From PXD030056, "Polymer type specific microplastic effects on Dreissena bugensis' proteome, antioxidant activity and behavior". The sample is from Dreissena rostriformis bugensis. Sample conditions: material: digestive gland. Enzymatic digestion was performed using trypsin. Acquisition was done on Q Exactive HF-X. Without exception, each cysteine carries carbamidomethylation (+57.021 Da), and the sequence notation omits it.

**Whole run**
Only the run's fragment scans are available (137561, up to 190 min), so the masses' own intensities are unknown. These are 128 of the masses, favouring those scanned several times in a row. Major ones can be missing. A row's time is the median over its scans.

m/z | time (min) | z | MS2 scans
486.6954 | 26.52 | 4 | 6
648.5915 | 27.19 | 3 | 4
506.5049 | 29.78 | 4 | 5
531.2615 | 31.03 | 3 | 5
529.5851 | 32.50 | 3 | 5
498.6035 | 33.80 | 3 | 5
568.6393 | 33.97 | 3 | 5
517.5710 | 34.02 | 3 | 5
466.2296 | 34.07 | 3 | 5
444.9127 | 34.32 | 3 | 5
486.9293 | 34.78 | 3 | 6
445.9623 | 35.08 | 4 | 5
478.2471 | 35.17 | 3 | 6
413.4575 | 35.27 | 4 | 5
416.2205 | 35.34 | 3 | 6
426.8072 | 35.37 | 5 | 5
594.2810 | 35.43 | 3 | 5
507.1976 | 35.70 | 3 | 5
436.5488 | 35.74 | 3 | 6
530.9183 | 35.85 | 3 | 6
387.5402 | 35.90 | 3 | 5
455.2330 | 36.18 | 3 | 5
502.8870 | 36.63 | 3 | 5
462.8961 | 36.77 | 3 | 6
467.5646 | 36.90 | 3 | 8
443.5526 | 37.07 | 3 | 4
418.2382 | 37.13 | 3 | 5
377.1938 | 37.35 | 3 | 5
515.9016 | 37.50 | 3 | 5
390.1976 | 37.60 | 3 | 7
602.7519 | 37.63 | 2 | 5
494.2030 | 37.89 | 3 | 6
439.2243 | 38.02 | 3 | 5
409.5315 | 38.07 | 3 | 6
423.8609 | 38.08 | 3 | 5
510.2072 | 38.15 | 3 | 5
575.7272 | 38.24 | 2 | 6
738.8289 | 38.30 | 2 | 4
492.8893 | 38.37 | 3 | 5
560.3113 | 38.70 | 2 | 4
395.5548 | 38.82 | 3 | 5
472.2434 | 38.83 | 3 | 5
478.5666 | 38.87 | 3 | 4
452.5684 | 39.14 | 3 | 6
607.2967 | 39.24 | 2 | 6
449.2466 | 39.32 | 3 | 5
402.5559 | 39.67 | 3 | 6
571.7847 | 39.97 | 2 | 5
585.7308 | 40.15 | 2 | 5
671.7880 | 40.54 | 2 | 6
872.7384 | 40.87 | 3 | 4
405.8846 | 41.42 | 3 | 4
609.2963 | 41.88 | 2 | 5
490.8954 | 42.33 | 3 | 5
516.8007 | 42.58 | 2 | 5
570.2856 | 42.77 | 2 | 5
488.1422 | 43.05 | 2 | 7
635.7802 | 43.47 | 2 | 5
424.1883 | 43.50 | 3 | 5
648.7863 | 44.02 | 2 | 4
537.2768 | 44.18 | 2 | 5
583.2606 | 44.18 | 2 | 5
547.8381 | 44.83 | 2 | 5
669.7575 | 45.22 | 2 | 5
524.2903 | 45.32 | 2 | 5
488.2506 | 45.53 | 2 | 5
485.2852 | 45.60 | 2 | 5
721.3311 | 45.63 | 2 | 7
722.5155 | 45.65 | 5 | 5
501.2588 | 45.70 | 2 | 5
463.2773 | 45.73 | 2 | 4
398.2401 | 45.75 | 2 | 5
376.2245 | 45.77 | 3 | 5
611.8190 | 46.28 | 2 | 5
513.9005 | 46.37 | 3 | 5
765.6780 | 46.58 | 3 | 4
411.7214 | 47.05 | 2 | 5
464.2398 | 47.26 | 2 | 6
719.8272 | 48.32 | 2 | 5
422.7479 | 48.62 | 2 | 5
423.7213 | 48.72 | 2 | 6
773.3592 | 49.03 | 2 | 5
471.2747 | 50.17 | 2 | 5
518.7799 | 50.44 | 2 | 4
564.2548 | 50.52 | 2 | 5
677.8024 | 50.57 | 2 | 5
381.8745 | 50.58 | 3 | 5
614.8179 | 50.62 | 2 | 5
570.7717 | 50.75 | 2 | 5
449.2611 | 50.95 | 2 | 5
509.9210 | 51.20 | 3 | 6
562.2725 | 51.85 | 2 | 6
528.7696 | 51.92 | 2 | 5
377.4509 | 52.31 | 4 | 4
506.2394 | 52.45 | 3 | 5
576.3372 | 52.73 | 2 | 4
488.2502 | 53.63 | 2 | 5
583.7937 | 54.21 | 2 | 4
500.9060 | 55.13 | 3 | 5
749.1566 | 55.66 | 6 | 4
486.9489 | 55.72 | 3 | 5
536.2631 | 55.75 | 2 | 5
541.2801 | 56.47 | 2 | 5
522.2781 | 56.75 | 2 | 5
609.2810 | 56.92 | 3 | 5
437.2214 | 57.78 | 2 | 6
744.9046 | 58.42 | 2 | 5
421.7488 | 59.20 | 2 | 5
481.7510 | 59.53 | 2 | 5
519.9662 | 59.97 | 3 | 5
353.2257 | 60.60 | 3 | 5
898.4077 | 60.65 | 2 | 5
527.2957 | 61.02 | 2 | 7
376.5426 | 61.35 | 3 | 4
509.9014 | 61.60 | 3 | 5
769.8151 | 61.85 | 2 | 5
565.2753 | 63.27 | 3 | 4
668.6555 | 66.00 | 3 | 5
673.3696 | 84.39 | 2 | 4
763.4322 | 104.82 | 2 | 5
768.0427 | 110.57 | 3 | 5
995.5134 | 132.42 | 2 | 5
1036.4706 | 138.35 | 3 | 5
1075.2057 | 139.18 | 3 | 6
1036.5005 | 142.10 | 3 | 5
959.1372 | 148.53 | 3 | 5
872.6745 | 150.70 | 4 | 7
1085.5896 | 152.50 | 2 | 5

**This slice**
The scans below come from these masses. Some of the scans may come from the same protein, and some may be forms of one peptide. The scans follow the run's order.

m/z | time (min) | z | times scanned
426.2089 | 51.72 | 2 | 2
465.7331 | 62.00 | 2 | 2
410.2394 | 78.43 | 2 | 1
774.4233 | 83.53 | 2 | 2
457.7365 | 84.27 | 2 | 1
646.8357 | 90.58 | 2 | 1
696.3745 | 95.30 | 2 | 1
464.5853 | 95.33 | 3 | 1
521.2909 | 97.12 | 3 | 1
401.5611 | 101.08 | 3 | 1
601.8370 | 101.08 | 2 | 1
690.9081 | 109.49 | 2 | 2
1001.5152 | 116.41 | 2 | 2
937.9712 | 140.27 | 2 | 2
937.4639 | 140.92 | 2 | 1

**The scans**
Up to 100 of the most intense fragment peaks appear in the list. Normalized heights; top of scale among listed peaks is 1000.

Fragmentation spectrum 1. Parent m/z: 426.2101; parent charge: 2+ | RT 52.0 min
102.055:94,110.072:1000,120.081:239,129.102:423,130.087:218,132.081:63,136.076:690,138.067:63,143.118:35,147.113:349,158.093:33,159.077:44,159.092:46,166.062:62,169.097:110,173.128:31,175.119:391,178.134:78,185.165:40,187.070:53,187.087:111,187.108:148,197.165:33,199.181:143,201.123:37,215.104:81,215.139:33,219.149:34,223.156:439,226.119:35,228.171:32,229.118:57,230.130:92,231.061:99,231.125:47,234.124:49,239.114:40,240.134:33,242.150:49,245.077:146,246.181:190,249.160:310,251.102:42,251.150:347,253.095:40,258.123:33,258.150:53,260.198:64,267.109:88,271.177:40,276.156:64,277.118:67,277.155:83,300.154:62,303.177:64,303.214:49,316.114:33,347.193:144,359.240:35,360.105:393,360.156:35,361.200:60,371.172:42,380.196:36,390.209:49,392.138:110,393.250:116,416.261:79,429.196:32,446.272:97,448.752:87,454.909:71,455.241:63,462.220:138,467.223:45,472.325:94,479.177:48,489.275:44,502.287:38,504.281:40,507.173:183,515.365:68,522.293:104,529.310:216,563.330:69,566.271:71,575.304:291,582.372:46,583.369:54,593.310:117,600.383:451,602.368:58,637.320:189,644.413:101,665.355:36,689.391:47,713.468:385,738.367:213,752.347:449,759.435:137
Best candidate: VDDEFVK
How sure: very strong, 99%
Protein: Pyruvate carboxyltransferase domain-containing protein (DPMN_042806, A0A9D4CZA3, Dreissena polymorpha)
Fragment annotation: 147.113 is y1, 246.181 is y2, 393.250 is y3, 522.293 is y4, 637.320 is y5, 752.347 is y6, 215.104 is b2, 129.102 is y1-H2O, 130.087 is y1-NH3, 228.171 is y2-H2O, 504.281 is y4-H2O, 187.108 is a2, 102.055 is imm. E, 120.081 is imm. F

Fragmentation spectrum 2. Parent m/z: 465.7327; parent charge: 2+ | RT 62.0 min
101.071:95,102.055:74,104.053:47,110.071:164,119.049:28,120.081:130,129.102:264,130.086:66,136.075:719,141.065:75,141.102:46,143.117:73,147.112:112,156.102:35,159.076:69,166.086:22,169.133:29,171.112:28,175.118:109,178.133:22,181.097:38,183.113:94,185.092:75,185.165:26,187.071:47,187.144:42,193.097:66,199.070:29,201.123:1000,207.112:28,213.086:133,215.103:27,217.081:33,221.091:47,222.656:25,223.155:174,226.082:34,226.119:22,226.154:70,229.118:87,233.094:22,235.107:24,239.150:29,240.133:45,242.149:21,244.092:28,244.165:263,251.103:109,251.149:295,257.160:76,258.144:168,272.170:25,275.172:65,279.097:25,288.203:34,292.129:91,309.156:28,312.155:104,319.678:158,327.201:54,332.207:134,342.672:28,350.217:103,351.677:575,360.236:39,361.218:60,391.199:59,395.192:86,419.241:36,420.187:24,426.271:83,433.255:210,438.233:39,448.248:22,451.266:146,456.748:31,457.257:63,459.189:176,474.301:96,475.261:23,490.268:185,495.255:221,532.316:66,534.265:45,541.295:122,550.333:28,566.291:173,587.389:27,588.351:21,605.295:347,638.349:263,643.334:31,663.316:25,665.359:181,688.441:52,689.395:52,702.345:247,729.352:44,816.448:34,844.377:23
Best candidate: DLPDVM[Oxidation]PK
How sure: very strong, 99%
Protein: Pyruvate carboxyltransferase domain-containing protein (DPMN_042806, A0A9D4CZA3, Dreissena polymorpha)
Fragment annotation: 147.112 is y1, 244.165 is y2, 391.199 is y3, 490.268 is y4, 605.295 is y5, 702.345 is y6, 351.677 is y6 2+, 229.118 is b2, 129.102 is y1-H2O, 130.086 is y1-NH3, 226.154 is y2-H2O, 327.201 is y3-CH4SO, 426.271 is y4-CH4SO, 541.295 is y5-CH4SO, 638.349 is y6-CH4SO, 319.678 is y6-CH4SO 2+, 342.672 is y6-H2O 2+, 201.123 is a2, 312.155 is int PDV, 459.189 is int PDVM[Oxidation], 104.053 is imm. M
Further peaks fit a co-eluting peptide: HLVTVDYAGYQK (3+, m/z 465.24): 251.149 is b2, 275.172 is y2, 350.217 is b3, 438.233 is y3, 451.266 is b4, 495.255 is y4, 550.333 is b5, 566.291 is y5, 665.359 is b6, 729.352 is y6, 844.377 is y7

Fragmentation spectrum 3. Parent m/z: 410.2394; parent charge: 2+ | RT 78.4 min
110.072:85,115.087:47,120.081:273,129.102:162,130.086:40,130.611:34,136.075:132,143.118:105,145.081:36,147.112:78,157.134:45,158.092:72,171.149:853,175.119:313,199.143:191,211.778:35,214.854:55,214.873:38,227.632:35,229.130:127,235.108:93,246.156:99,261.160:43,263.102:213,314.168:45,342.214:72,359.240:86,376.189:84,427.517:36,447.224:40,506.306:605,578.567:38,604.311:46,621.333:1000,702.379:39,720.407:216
Best candidate: VVDFLAR
How sure: very strong, 99%
Protein: Pyruvate carboxyltransferase domain-containing protein (DPMN_042806, A0A9D4CZA3, Dreissena polymorpha)
Fragment annotation: 175.119 is y1, 246.156 is y2, 359.240 is y3, 506.306 is y4, 621.333 is y5, 720.407 is y6, 199.143 is b2, 314.168 is b3, 158.092 is y1-NH3, 229.130 is y2-NH3, 342.214 is y3-NH3, 604.311 is y5-NH3, 171.149 is a2, 235.108 is int DF-CO, 261.160 is int FL, 263.102 is int DF, 447.224 is int DFLA, 120.081 is imm. F

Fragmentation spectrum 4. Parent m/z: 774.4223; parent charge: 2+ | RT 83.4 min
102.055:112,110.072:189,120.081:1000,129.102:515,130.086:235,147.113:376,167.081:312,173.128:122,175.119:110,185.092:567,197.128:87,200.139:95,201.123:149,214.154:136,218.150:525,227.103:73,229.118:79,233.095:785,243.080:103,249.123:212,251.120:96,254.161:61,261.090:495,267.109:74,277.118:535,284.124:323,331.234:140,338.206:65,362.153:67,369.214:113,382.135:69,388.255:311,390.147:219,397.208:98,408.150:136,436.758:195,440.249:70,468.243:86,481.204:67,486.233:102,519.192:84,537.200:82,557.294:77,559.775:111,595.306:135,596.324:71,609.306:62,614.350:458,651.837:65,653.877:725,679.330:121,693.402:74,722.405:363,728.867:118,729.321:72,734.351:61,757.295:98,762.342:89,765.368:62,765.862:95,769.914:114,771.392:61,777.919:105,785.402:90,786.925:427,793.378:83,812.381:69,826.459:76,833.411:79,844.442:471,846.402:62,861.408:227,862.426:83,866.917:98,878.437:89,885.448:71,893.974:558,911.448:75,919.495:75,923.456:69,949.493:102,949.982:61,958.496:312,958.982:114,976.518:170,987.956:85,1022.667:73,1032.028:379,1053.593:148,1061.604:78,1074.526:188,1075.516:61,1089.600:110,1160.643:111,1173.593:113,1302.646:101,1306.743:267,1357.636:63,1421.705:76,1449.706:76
Best candidate: RVDDEFVKEVLAK
How sure: very strong, 98%
Protein: Pyruvate carboxyltransferase domain-containing protein (DPMN_042806, A0A9D4CZA3, Dreissena polymorpha)
Fragment annotation: 147.113 is y1, 218.150 is y2, 331.234 is y3, 486.233 is b4, 762.342 is b6, 861.408 is b7, 559.775 is b9 2+, 609.306 is b10 2+, 129.102 is y1-H2O, 130.086 is y1-NH3, 200.139 is y2-H2O, 201.123 is y2-NH3, 734.351 is a6, 833.411 is a7, 102.055 is imm. E, 120.081 is imm. F

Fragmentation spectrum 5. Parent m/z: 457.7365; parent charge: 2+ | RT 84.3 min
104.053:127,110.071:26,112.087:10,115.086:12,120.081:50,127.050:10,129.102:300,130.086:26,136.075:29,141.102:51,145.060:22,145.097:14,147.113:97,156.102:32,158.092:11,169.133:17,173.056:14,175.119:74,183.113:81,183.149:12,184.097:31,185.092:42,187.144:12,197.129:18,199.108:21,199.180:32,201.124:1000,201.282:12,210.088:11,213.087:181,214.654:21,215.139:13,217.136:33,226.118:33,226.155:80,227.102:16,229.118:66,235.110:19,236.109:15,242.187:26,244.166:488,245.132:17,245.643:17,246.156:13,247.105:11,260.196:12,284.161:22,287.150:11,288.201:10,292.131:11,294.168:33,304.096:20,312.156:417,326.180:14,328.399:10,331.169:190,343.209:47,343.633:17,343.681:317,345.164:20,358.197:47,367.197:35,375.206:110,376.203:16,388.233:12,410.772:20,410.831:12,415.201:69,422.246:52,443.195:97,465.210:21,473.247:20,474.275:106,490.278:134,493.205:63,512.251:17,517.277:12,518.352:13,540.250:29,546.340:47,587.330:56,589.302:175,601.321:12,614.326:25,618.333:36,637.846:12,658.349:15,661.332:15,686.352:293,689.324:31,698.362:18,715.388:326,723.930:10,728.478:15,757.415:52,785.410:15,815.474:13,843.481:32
Relative to scan 2, this peptide measures about 15.99 Da lighter. Recurring here: that scan's b2, y1 and y2. Shifted by that mass, divided by the ion's charge: scan 2's y3 to 375.206, y4 to 474.275, y5 to 589.302, y6 to 686.352, y6 2+ to 343.681.
Best candidate: DLPDVMPK
How sure: very strong, 99%
Protein: Pyruvate carboxyltransferase domain-containing protein (DPMN_042806, A0A9D4CZA3, Dreissena polymorpha)
Fragment annotation: 147.113 is y1, 244.166 is y2, 375.206 is y3, 474.275 is y4, 589.302 is y5, 686.352 is y6, 343.681 is y6 2+, 229.118 is b2, 129.102 is y1-H2O, 130.086 is y1-NH3, 226.155 is y2-H2O, 201.124 is a2, 185.092 is int PD-CO, 213.087 is int PD, 312.156 is int PDV, 443.195 is int PDVM, 540.250 is int PDVMP, 104.053 is imm. M

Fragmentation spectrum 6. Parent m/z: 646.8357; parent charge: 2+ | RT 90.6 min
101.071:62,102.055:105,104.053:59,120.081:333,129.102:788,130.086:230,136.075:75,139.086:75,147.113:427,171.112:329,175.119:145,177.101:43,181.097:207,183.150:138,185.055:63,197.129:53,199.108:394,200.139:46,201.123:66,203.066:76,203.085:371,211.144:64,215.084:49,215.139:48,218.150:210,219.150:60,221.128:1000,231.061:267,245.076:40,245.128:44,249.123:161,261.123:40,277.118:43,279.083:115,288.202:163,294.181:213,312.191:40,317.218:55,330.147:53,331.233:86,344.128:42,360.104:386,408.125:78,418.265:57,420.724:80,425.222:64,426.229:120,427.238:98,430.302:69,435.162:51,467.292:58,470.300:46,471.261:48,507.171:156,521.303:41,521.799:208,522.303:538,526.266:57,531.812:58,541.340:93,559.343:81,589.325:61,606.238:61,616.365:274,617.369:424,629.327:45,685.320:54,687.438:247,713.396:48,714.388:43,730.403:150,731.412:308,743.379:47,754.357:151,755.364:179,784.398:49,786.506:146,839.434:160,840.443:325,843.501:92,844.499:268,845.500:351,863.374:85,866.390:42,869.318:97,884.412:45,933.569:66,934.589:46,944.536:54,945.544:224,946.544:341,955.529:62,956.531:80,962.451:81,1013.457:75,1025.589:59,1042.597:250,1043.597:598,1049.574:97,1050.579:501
Against scan 4, the neutral mass is about 255.17 Da lighter. The peaks in common include scan 4's y1, y2 and y3. Moved by the same mass: that scan's b4 to 231.061 (b2 here), b6 to 507.171 (b4 here), b7 to 606.238 (b5 here).
Best candidate: DDEFVKEVLAK
How sure: very strong, 99%
Protein: Pyruvate carboxyltransferase domain-containing protein (DPMN_042806, A0A9D4CZA3, Dreissena polymorpha)
Fragment annotation: 147.113 is y1, 218.150 is y2, 331.233 is y3, 430.302 is y4, 559.343 is y5, 687.438 is y6, 786.506 is y7, 933.569 is y8, 467.292 is y8 2+, 531.812 is y9 2+, 589.325 is y10 2+, 231.061 is b2, 360.104 is b3, 507.171 is b4, 606.238 is b5, 863.374 is b7, 962.451 is b8, 129.102 is y1-H2O, 130.086 is y1-NH3, 200.139 is y2-H2O, 201.123 is y2-NH3, 203.066 is a2, 470.300 is int KEVL, 102.055 is imm. E, 120.081 is imm. F

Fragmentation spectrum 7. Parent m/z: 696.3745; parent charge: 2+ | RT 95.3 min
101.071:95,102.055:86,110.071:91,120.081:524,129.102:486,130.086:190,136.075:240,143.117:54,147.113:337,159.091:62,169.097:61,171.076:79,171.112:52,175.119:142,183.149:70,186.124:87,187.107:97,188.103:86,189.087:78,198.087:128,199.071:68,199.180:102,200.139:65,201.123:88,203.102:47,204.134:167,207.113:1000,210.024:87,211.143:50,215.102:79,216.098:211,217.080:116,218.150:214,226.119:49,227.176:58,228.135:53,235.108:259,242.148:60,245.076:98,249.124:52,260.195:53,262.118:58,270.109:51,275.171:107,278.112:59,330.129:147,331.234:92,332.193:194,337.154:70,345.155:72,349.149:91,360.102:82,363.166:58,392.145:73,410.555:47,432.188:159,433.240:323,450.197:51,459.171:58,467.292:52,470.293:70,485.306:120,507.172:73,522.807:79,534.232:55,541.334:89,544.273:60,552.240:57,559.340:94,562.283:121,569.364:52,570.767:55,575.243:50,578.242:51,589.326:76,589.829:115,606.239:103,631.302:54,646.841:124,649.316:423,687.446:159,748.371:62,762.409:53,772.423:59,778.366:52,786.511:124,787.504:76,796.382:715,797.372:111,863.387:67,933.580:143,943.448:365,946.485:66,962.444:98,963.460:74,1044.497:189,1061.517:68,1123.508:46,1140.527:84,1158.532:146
Relative to scan 6, the neutral mass is about 99.08 Da heavier. Shared peaks include scan 6's y2, y3, y5, y6, y7, y8, y8 2+ and y10 2+. Shifted by that mass: that scan's b2 to 330.129 (b3 here), b3 to 459.171 (b4 here), b4 to 606.239 (b5 here), b7 to 962.444 (b8 here), b8 to 1061.517 (b9 here).
Best candidate: VDDEFVKEVLAK
How sure: very strong, 99%
Protein: Pyruvate carboxyltransferase domain-containing protein (DPMN_042806, A0A9D4CZA3, Dreissena polymorpha)
Fragment annotation: 147.113 is y1, 218.150 is y2, 331.234 is y3, 559.340 is y5, 687.446 is y6, 786.511 is y7, 933.580 is y8, 467.292 is y8 2+, 589.326 is y10 2+, 646.841 is y11 2+, 215.102 is b2, 330.129 is b3, 459.171 is b4, 606.239 is b5, 962.444 is b8, 1061.517 is b9, 129.102 is y1-H2O, 130.086 is y1-NH3, 200.139 is y2-H2O, 201.123 is y2-NH3, 541.334 is y5-H2O, 522.807 is y9-H2O 2+, 1044.497 is b9-NH3, 187.107 is a2, 578.242 is a5, 360.102 is int DDE, 392.145 is int DEF, 470.293 is int KEVL, 507.172 is int DDEF, 102.055 is imm. E, 120.081 is imm. F

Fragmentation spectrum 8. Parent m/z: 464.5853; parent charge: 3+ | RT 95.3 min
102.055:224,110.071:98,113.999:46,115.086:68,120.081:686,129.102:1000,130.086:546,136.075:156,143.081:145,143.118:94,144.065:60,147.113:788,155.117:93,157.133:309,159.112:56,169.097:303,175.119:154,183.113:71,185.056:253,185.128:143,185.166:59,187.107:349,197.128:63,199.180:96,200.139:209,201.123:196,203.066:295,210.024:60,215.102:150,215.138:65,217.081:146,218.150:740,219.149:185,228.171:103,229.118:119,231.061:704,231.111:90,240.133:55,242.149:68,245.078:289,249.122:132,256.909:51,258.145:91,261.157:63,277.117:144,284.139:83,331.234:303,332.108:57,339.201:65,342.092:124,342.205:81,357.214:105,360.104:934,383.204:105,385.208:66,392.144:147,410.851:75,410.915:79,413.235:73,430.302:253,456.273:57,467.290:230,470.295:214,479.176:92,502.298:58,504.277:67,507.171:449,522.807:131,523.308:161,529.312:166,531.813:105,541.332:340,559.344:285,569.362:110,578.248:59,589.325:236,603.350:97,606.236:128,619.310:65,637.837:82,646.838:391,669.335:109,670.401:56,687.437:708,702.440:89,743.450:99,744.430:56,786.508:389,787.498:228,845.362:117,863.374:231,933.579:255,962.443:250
The same neutral mass as scan 7, in a different charge state and at about the same time. Shared peaks include that scan's y3, y5, y6, y7, y8, y8 2+, y10 2+ and y11 2+.
Best candidate: VDDEFVKEVLAK
How sure: very strong, 99%
Protein: Pyruvate carboxyltransferase domain-containing protein (DPMN_042806, A0A9D4CZA3, Dreissena polymorpha)
Fragment annotation: 147.113 is y1, 218.150 is y2, 331.234 is y3, 430.302 is y4, 559.344 is y5, 687.437 is y6, 786.508 is y7, 933.579 is y8, 467.290 is y8 2+, 531.813 is y9 2+, 589.325 is y10 2+, 646.838 is y11 2+, 215.102 is b2, 606.236 is b5, 962.443 is b8, 129.102 is y1-H2O, 130.086 is y1-NH3, 200.139 is y2-H2O, 201.123 is y2-NH3, 541.332 is y5-H2O, 522.807 is y9-H2O 2+, 637.837 is y11-H2O 2+, 187.107 is a2, 578.248 is a5, 157.133 is int LA-CO, 185.128 is int LA, 203.066 is int DD-CO, 217.081 is int DE-CO, 228.171 is int VK, 229.118 is int EV, 231.061 is int DD, 240.133 is int KE-H2O, 245.078 is int DE, 249.122 is int EF-CO, 258.145 is int KE, 277.117 is int EF, 339.201 is int VKE-H2O, 342.092 is int DDE-H2O, 342.205 is int EVL, 357.214 is int VKE, 360.104 is int DDE, 392.144 is int DEF, 470.295 is int KEVL, 504.277 is int EFVK, 507.171 is int DDEF, 102.055 is imm. E, 120.081 is imm. F, 523.308 is y9-H2O 2+ M+1

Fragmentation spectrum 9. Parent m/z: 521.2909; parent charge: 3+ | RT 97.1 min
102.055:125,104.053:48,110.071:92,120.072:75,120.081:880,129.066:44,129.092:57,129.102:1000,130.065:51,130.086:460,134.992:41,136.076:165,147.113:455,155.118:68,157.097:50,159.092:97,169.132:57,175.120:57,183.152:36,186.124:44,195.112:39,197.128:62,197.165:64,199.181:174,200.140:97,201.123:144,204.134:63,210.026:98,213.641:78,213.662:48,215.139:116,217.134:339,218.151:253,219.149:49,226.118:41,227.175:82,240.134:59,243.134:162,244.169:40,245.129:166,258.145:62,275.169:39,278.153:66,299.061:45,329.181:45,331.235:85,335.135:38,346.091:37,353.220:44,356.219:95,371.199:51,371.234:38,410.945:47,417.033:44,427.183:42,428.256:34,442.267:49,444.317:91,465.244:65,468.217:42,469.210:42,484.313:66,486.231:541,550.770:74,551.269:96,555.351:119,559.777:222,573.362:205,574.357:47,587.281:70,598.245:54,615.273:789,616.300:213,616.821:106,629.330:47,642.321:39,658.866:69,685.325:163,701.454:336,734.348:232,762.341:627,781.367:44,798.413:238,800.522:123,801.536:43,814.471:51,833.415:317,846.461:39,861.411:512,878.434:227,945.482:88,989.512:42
Best candidate: unassigned

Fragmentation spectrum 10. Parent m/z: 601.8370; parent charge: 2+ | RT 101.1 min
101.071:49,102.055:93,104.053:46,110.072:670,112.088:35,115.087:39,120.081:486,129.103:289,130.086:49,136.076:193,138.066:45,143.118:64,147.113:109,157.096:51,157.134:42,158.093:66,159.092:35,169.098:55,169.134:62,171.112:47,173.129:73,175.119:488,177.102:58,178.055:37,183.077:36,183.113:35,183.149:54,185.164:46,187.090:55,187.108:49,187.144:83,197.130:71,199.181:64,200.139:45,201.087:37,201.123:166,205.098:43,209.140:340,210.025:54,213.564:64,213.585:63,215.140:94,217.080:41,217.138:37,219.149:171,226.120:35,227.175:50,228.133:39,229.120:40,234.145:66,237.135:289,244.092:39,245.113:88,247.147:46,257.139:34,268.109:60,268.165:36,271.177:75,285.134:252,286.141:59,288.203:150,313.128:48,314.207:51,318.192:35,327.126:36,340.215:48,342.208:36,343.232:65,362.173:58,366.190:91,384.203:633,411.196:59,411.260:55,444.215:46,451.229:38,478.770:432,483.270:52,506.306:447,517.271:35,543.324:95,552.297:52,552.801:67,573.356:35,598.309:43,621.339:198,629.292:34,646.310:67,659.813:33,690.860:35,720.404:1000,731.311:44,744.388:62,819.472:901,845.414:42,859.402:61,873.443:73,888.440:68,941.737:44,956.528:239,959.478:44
Relative to scan 3, this peptide measures about 383.20 Da heavier. Recurring here: scan 3's y1, y4, y5 and y6.
Best candidate: VFHVVDFLAR
How sure: strong, 95%
Could also be: VFHVVDFALR (very weak, 5%)
Protein: Pyruvate carboxyltransferase domain-containing protein (DPMN_042806, A0A9D4CZA3, Dreissena polymorpha)
Fragment annotation, assuming the first: 175.119 is y1, 506.306 is y4, 621.339 is y5, 720.404 is y6, 819.472 is y7, 956.528 is y8, 478.770 is y8 2+, 552.297 is y9 2+, 247.147 is b2, 384.203 is b3, 483.270 is b4, 158.093 is y1-NH3, 342.208 is y3-NH3, 366.190 is b3-H2O, 219.149 is a2, 209.140 is int HV-CO, 237.135 is int HV, 257.139 is int FH-CO, 285.134 is int FH, 362.173 is int VDF, 451.229 is int HVVD, 110.072 is imm. H, 112.088 is imm. R-NH3, 120.081 is imm. F, 552.801 is y9 2+ M+1

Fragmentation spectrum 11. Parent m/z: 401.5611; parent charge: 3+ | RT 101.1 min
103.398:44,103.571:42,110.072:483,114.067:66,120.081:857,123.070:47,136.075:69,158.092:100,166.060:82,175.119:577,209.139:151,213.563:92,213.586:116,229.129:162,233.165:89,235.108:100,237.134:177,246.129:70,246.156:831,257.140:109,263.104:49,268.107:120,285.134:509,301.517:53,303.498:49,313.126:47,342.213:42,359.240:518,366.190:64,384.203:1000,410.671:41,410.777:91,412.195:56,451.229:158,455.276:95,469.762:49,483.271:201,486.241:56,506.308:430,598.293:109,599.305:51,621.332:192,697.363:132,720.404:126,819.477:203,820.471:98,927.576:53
The same neutral mass as scan 10, in a different charge state and at about the same time. Recurring here: scan 10's b3, b4, y1, y4, y5, y6 and y7.
Best candidate: VFHVVDFLAR
How sure: very strong, 98%
Protein: Pyruvate carboxyltransferase domain-containing protein (DPMN_042806, A0A9D4CZA3, Dreissena polymorpha)
Fragment annotation: 175.119 is y1, 246.156 is y2, 359.240 is y3, 506.308 is y4, 621.332 is y5, 720.404 is y6, 819.477 is y7, 384.203 is b3, 483.271 is b4, 697.363 is b6, 158.092 is y1-NH3, 342.213 is y3-NH3, 469.762 is y8-H2O 2+, 366.190 is b3-H2O, 455.276 is a4, 209.139 is int HV-CO, 235.108 is int DF-CO, 237.134 is int HV, 257.140 is int FH-CO, 263.104 is int DF, 285.134 is int FH, 451.229 is int HVVD, 110.072 is imm. H, 120.081 is imm. F

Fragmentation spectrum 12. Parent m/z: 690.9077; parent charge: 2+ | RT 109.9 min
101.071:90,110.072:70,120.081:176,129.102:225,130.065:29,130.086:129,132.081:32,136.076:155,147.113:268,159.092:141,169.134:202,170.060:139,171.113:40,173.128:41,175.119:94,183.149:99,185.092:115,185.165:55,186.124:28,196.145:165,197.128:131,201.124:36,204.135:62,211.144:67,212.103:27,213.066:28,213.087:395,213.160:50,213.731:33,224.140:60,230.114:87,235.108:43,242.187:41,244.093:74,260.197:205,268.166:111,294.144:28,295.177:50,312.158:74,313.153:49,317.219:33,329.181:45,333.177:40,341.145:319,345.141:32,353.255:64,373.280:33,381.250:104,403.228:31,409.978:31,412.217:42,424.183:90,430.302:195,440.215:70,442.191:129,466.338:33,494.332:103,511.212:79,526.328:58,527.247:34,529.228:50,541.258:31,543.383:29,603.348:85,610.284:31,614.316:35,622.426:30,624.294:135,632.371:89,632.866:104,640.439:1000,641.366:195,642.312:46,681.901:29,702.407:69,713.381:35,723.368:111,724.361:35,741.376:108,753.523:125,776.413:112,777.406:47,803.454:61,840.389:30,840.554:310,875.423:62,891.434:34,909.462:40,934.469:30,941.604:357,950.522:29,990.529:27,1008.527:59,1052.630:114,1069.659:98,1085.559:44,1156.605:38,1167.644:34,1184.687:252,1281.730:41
Best candidate: none found

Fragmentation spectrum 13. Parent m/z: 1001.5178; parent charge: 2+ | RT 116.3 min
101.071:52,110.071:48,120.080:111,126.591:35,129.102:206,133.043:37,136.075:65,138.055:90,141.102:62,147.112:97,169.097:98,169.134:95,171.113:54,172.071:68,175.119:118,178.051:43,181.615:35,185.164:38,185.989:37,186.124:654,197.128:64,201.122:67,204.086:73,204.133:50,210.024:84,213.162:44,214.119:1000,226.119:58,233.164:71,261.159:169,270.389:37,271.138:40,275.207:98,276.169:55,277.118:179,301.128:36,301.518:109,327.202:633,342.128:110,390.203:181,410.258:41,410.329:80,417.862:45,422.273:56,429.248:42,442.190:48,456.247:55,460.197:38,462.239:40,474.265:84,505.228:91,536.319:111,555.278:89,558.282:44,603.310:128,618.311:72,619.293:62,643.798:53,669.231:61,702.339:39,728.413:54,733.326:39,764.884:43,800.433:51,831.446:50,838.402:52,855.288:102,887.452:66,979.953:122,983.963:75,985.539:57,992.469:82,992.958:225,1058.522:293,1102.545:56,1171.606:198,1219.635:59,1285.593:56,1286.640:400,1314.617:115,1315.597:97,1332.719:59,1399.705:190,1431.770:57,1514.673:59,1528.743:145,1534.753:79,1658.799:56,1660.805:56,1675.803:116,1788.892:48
Best candidate: NVIFEIDLGNSTYNFKK
How sure: very strong, 99%
Protein: Pyruvate carboxyltransferase domain-containing protein (DPMN_042806, A0A9D4CZA3, Dreissena polymorpha)
Fragment annotation: 147.112 is y1, 275.207 is y2, 422.273 is y3, 536.319 is y4, 800.433 is y6, 887.452 is y7, 1058.522 is y9, 1171.606 is y10, 1286.640 is y11, 1399.705 is y12, 1528.743 is y13, 764.884 is y13 2+, 1675.803 is y14, 1788.892 is y15, 214.119 is b2, 327.202 is b3, 474.265 is b4, 603.310 is b5, 129.102 is y1-H2O, 1658.799 is y14-NH3, 186.124 is a2, 171.113 is int LG, 172.071 is int GN, 233.164 is int IF-CO, 261.159 is int IF, 276.169 is int FK, 277.118 is int FE, 390.203 is int IFE, 505.228 is int FEID, 120.080 is imm. F, 136.075 is imm. Y

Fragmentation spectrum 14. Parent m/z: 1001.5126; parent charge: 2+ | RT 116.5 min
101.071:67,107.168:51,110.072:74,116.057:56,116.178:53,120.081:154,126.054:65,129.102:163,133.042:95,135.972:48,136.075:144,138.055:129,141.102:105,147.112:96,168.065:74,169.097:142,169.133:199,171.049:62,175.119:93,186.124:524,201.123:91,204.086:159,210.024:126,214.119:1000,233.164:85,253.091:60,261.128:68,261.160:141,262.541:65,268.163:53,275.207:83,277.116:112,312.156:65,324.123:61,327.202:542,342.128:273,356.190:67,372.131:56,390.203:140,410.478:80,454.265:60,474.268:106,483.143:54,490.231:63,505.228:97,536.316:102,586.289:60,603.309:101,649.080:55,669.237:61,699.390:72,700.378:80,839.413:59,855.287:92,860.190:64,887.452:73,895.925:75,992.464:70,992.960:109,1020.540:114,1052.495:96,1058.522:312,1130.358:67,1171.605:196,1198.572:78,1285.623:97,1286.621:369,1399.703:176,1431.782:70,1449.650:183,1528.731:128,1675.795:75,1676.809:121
Same precursor as scan 13 and at about the same time. Recurring here: scan 13's y1, y2, y4, y7, y9, y10, y11 and y12.
Best candidate: NVIFEIDLGNSTYNFKK
How sure: very strong, 99%
Protein: Pyruvate carboxyltransferase domain-containing protein (DPMN_042806, A0A9D4CZA3, Dreissena polymorpha)
Fragment annotation: 147.112 is y1, 275.207 is y2, 536.316 is y4, 699.390 is y5, 887.452 is y7, 1058.522 is y9, 1171.605 is y10, 1286.621 is y11, 1399.703 is y12, 214.119 is b2, 327.202 is b3, 474.268 is b4, 603.309 is b5, 129.102 is y1-H2O, 586.289 is b5-NH3, 1285.623 is b12-H2O, 186.124 is a2, 233.164 is int IF-CO, 261.160 is int IF, 277.116 is int FE, 390.203 is int IFE, 505.228 is int FEID, 120.081 is imm. F, 136.075 is imm. Y

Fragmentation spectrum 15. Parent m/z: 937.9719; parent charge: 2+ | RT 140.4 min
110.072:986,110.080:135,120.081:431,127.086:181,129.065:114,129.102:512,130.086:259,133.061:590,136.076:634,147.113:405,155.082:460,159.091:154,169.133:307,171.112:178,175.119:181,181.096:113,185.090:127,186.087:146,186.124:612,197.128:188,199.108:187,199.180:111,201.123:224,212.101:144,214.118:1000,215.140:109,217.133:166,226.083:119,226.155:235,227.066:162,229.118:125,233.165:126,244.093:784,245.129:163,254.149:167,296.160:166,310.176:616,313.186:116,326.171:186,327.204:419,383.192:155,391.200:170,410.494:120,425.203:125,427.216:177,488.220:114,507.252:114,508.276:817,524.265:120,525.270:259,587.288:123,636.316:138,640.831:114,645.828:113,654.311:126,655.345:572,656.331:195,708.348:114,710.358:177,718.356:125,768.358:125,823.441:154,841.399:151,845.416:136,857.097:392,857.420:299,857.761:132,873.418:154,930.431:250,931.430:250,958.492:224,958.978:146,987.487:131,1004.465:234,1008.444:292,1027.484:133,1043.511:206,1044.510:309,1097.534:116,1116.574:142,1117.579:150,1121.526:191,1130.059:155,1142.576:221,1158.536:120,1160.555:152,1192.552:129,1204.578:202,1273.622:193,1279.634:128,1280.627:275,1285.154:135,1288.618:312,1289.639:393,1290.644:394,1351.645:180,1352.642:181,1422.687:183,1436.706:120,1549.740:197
Best candidate: NVIFEIDLGNSTYNFK selected as M+1
How sure: very strong, 99%
Protein: Pyruvate carboxyltransferase domain-containing protein (DPMN_042806, A0A9D4CZA3, Dreissena polymorpha)
Fragment annotation: 147.113 is y1, 873.418 is y7, 930.431 is y8, 1043.511 is y9, 1158.536 is y10, 636.316 is y11 2+, 214.118 is b2, 327.204 is b3, 129.102 is y1-H2O, 130.086 is y1-NH3, 391.200 is y3-NH3, 310.176 is b3-NH3, 186.124 is a2, 120.081 is imm. F, 136.076 is imm. Y, 931.430 is y8 M+1, 1044.510 is y9 M+1

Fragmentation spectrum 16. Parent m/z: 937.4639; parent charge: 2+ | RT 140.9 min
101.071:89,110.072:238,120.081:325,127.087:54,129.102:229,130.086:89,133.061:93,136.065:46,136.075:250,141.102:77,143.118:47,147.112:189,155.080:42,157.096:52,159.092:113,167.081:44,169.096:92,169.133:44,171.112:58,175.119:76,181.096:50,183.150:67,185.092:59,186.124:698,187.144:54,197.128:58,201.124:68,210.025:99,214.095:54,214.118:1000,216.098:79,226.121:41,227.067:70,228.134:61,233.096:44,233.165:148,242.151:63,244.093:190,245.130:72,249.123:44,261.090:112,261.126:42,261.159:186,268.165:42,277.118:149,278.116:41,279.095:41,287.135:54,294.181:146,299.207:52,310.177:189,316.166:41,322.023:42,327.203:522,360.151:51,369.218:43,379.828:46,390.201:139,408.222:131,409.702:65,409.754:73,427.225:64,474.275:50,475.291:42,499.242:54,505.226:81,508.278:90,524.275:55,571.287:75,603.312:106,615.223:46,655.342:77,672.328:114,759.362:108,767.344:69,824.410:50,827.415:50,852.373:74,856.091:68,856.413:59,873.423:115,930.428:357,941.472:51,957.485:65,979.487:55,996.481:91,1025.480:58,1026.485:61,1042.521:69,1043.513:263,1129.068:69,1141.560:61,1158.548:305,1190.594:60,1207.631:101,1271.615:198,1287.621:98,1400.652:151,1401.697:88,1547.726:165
Relative to scan 14, this peptide measures about 128.10 Da lighter. Shared peaks include scan 14's b2, b3, b4, b5 and y1. Moved by the same mass: scan 14's y4 to 408.222 (y3 here), y5 to 571.287 (y4 here), y7 to 759.362 (y6 here), y9 to 930.428 (y8 here), y10 to 1043.513 (y9 here).
Best candidate: NVIFEIDLGNSTYNFK
How sure: strong, 90%
Protein: Pyruvate carboxyltransferase domain-containing protein (DPMN_042806, A0A9D4CZA3, Dreissena polymorpha)
Fragment annotation: 147.112 is y1, 294.181 is y2, 408.222 is y3, 571.287 is y4, 672.328 is y5, 759.362 is y6, 873.423 is y7, 930.428 is y8, 1043.513 is y9, 1158.548 is y10, 1271.615 is y11, 1400.652 is y12, 1547.726 is y13, 214.118 is b2, 327.203 is b3, 474.275 is b4, 603.312 is b5, 129.102 is y1-H2O, 130.086 is y1-NH3, 1026.485 is y9-NH3, 310.177 is b3-NH3, 186.124 is a2, 299.207 is a3, 143.118 is int LG-CO, 171.112 is int LG, 233.165 is int IF-CO, 249.123 is int FE-CO, 261.159 is int IF, 277.118 is int FE, 360.151 is int GNST, 390.201 is int IFE, 505.226 is int FEID, 120.081 is imm. F, 136.075 is imm. Y

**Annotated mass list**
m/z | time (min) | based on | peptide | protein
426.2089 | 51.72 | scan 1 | VDDEFVK | Pyruvate carboxyltransferase domain-containing protein (A0A9D4CZA3)
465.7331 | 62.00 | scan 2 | DLPDVM[Oxidation]PK | Pyruvate carboxyltransferase domain-containing protein (A0A9D4CZA3)
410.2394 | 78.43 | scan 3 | VVDFLAR | Pyruvate carboxyltransferase domain-containing protein (A0A9D4CZA3)
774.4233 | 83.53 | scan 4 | RVDDEFVKEVLAK | Pyruvate carboxyltransferase domain-containing protein (A0A9D4CZA3)
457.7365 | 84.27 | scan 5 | DLPDVMPK | Pyruvate carboxyltransferase domain-containing protein (A0A9D4CZA3)
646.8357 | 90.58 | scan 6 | DDEFVKEVLAK | Pyruvate carboxyltransferase domain-containing protein (A0A9D4CZA3)
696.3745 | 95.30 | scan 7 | VDDEFVKEVLAK | Pyruvate carboxyltransferase domain-containing protein (A0A9D4CZA3)
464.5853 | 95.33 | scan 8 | VDDEFVKEVLAK | Pyruvate carboxyltransferase domain-containing protein (A0A9D4CZA3)
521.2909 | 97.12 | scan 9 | not assigned | -
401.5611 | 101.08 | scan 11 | VFHVVDFLAR | Pyruvate carboxyltransferase domain-containing protein (A0A9D4CZA3)
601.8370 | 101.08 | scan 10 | VFHVVDFLAR | Pyruvate carboxyltransferase domain-containing protein (A0A9D4CZA3)
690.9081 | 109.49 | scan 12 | not assigned | -
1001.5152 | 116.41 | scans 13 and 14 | NVIFEIDLGNSTYNFKK | Pyruvate carboxyltransferase domain-containing protein (A0A9D4CZA3)
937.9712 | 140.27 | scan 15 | NVIFEIDLGNSTYNFK selected as M+1 | Pyruvate carboxyltransferase domain-containing protein (A0A9D4CZA3)
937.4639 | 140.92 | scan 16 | NVIFEIDLGNSTYNFK | Pyruvate carboxyltransferase domain-containing protein (A0A9D4CZA3)

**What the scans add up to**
- Scans 1, 2, 3, 4, 5, 6, 7, 8, 10, 11, 13, 14, 15 and 16: 9 peptides of Pyruvate carboxyltransferase domain-containing protein (DPMN_042806, A0A9D4CZA3, Dreissena polymorpha). These scans cover residues 80-92, 133-149, 182-189 and 194-203 of its 438 residues.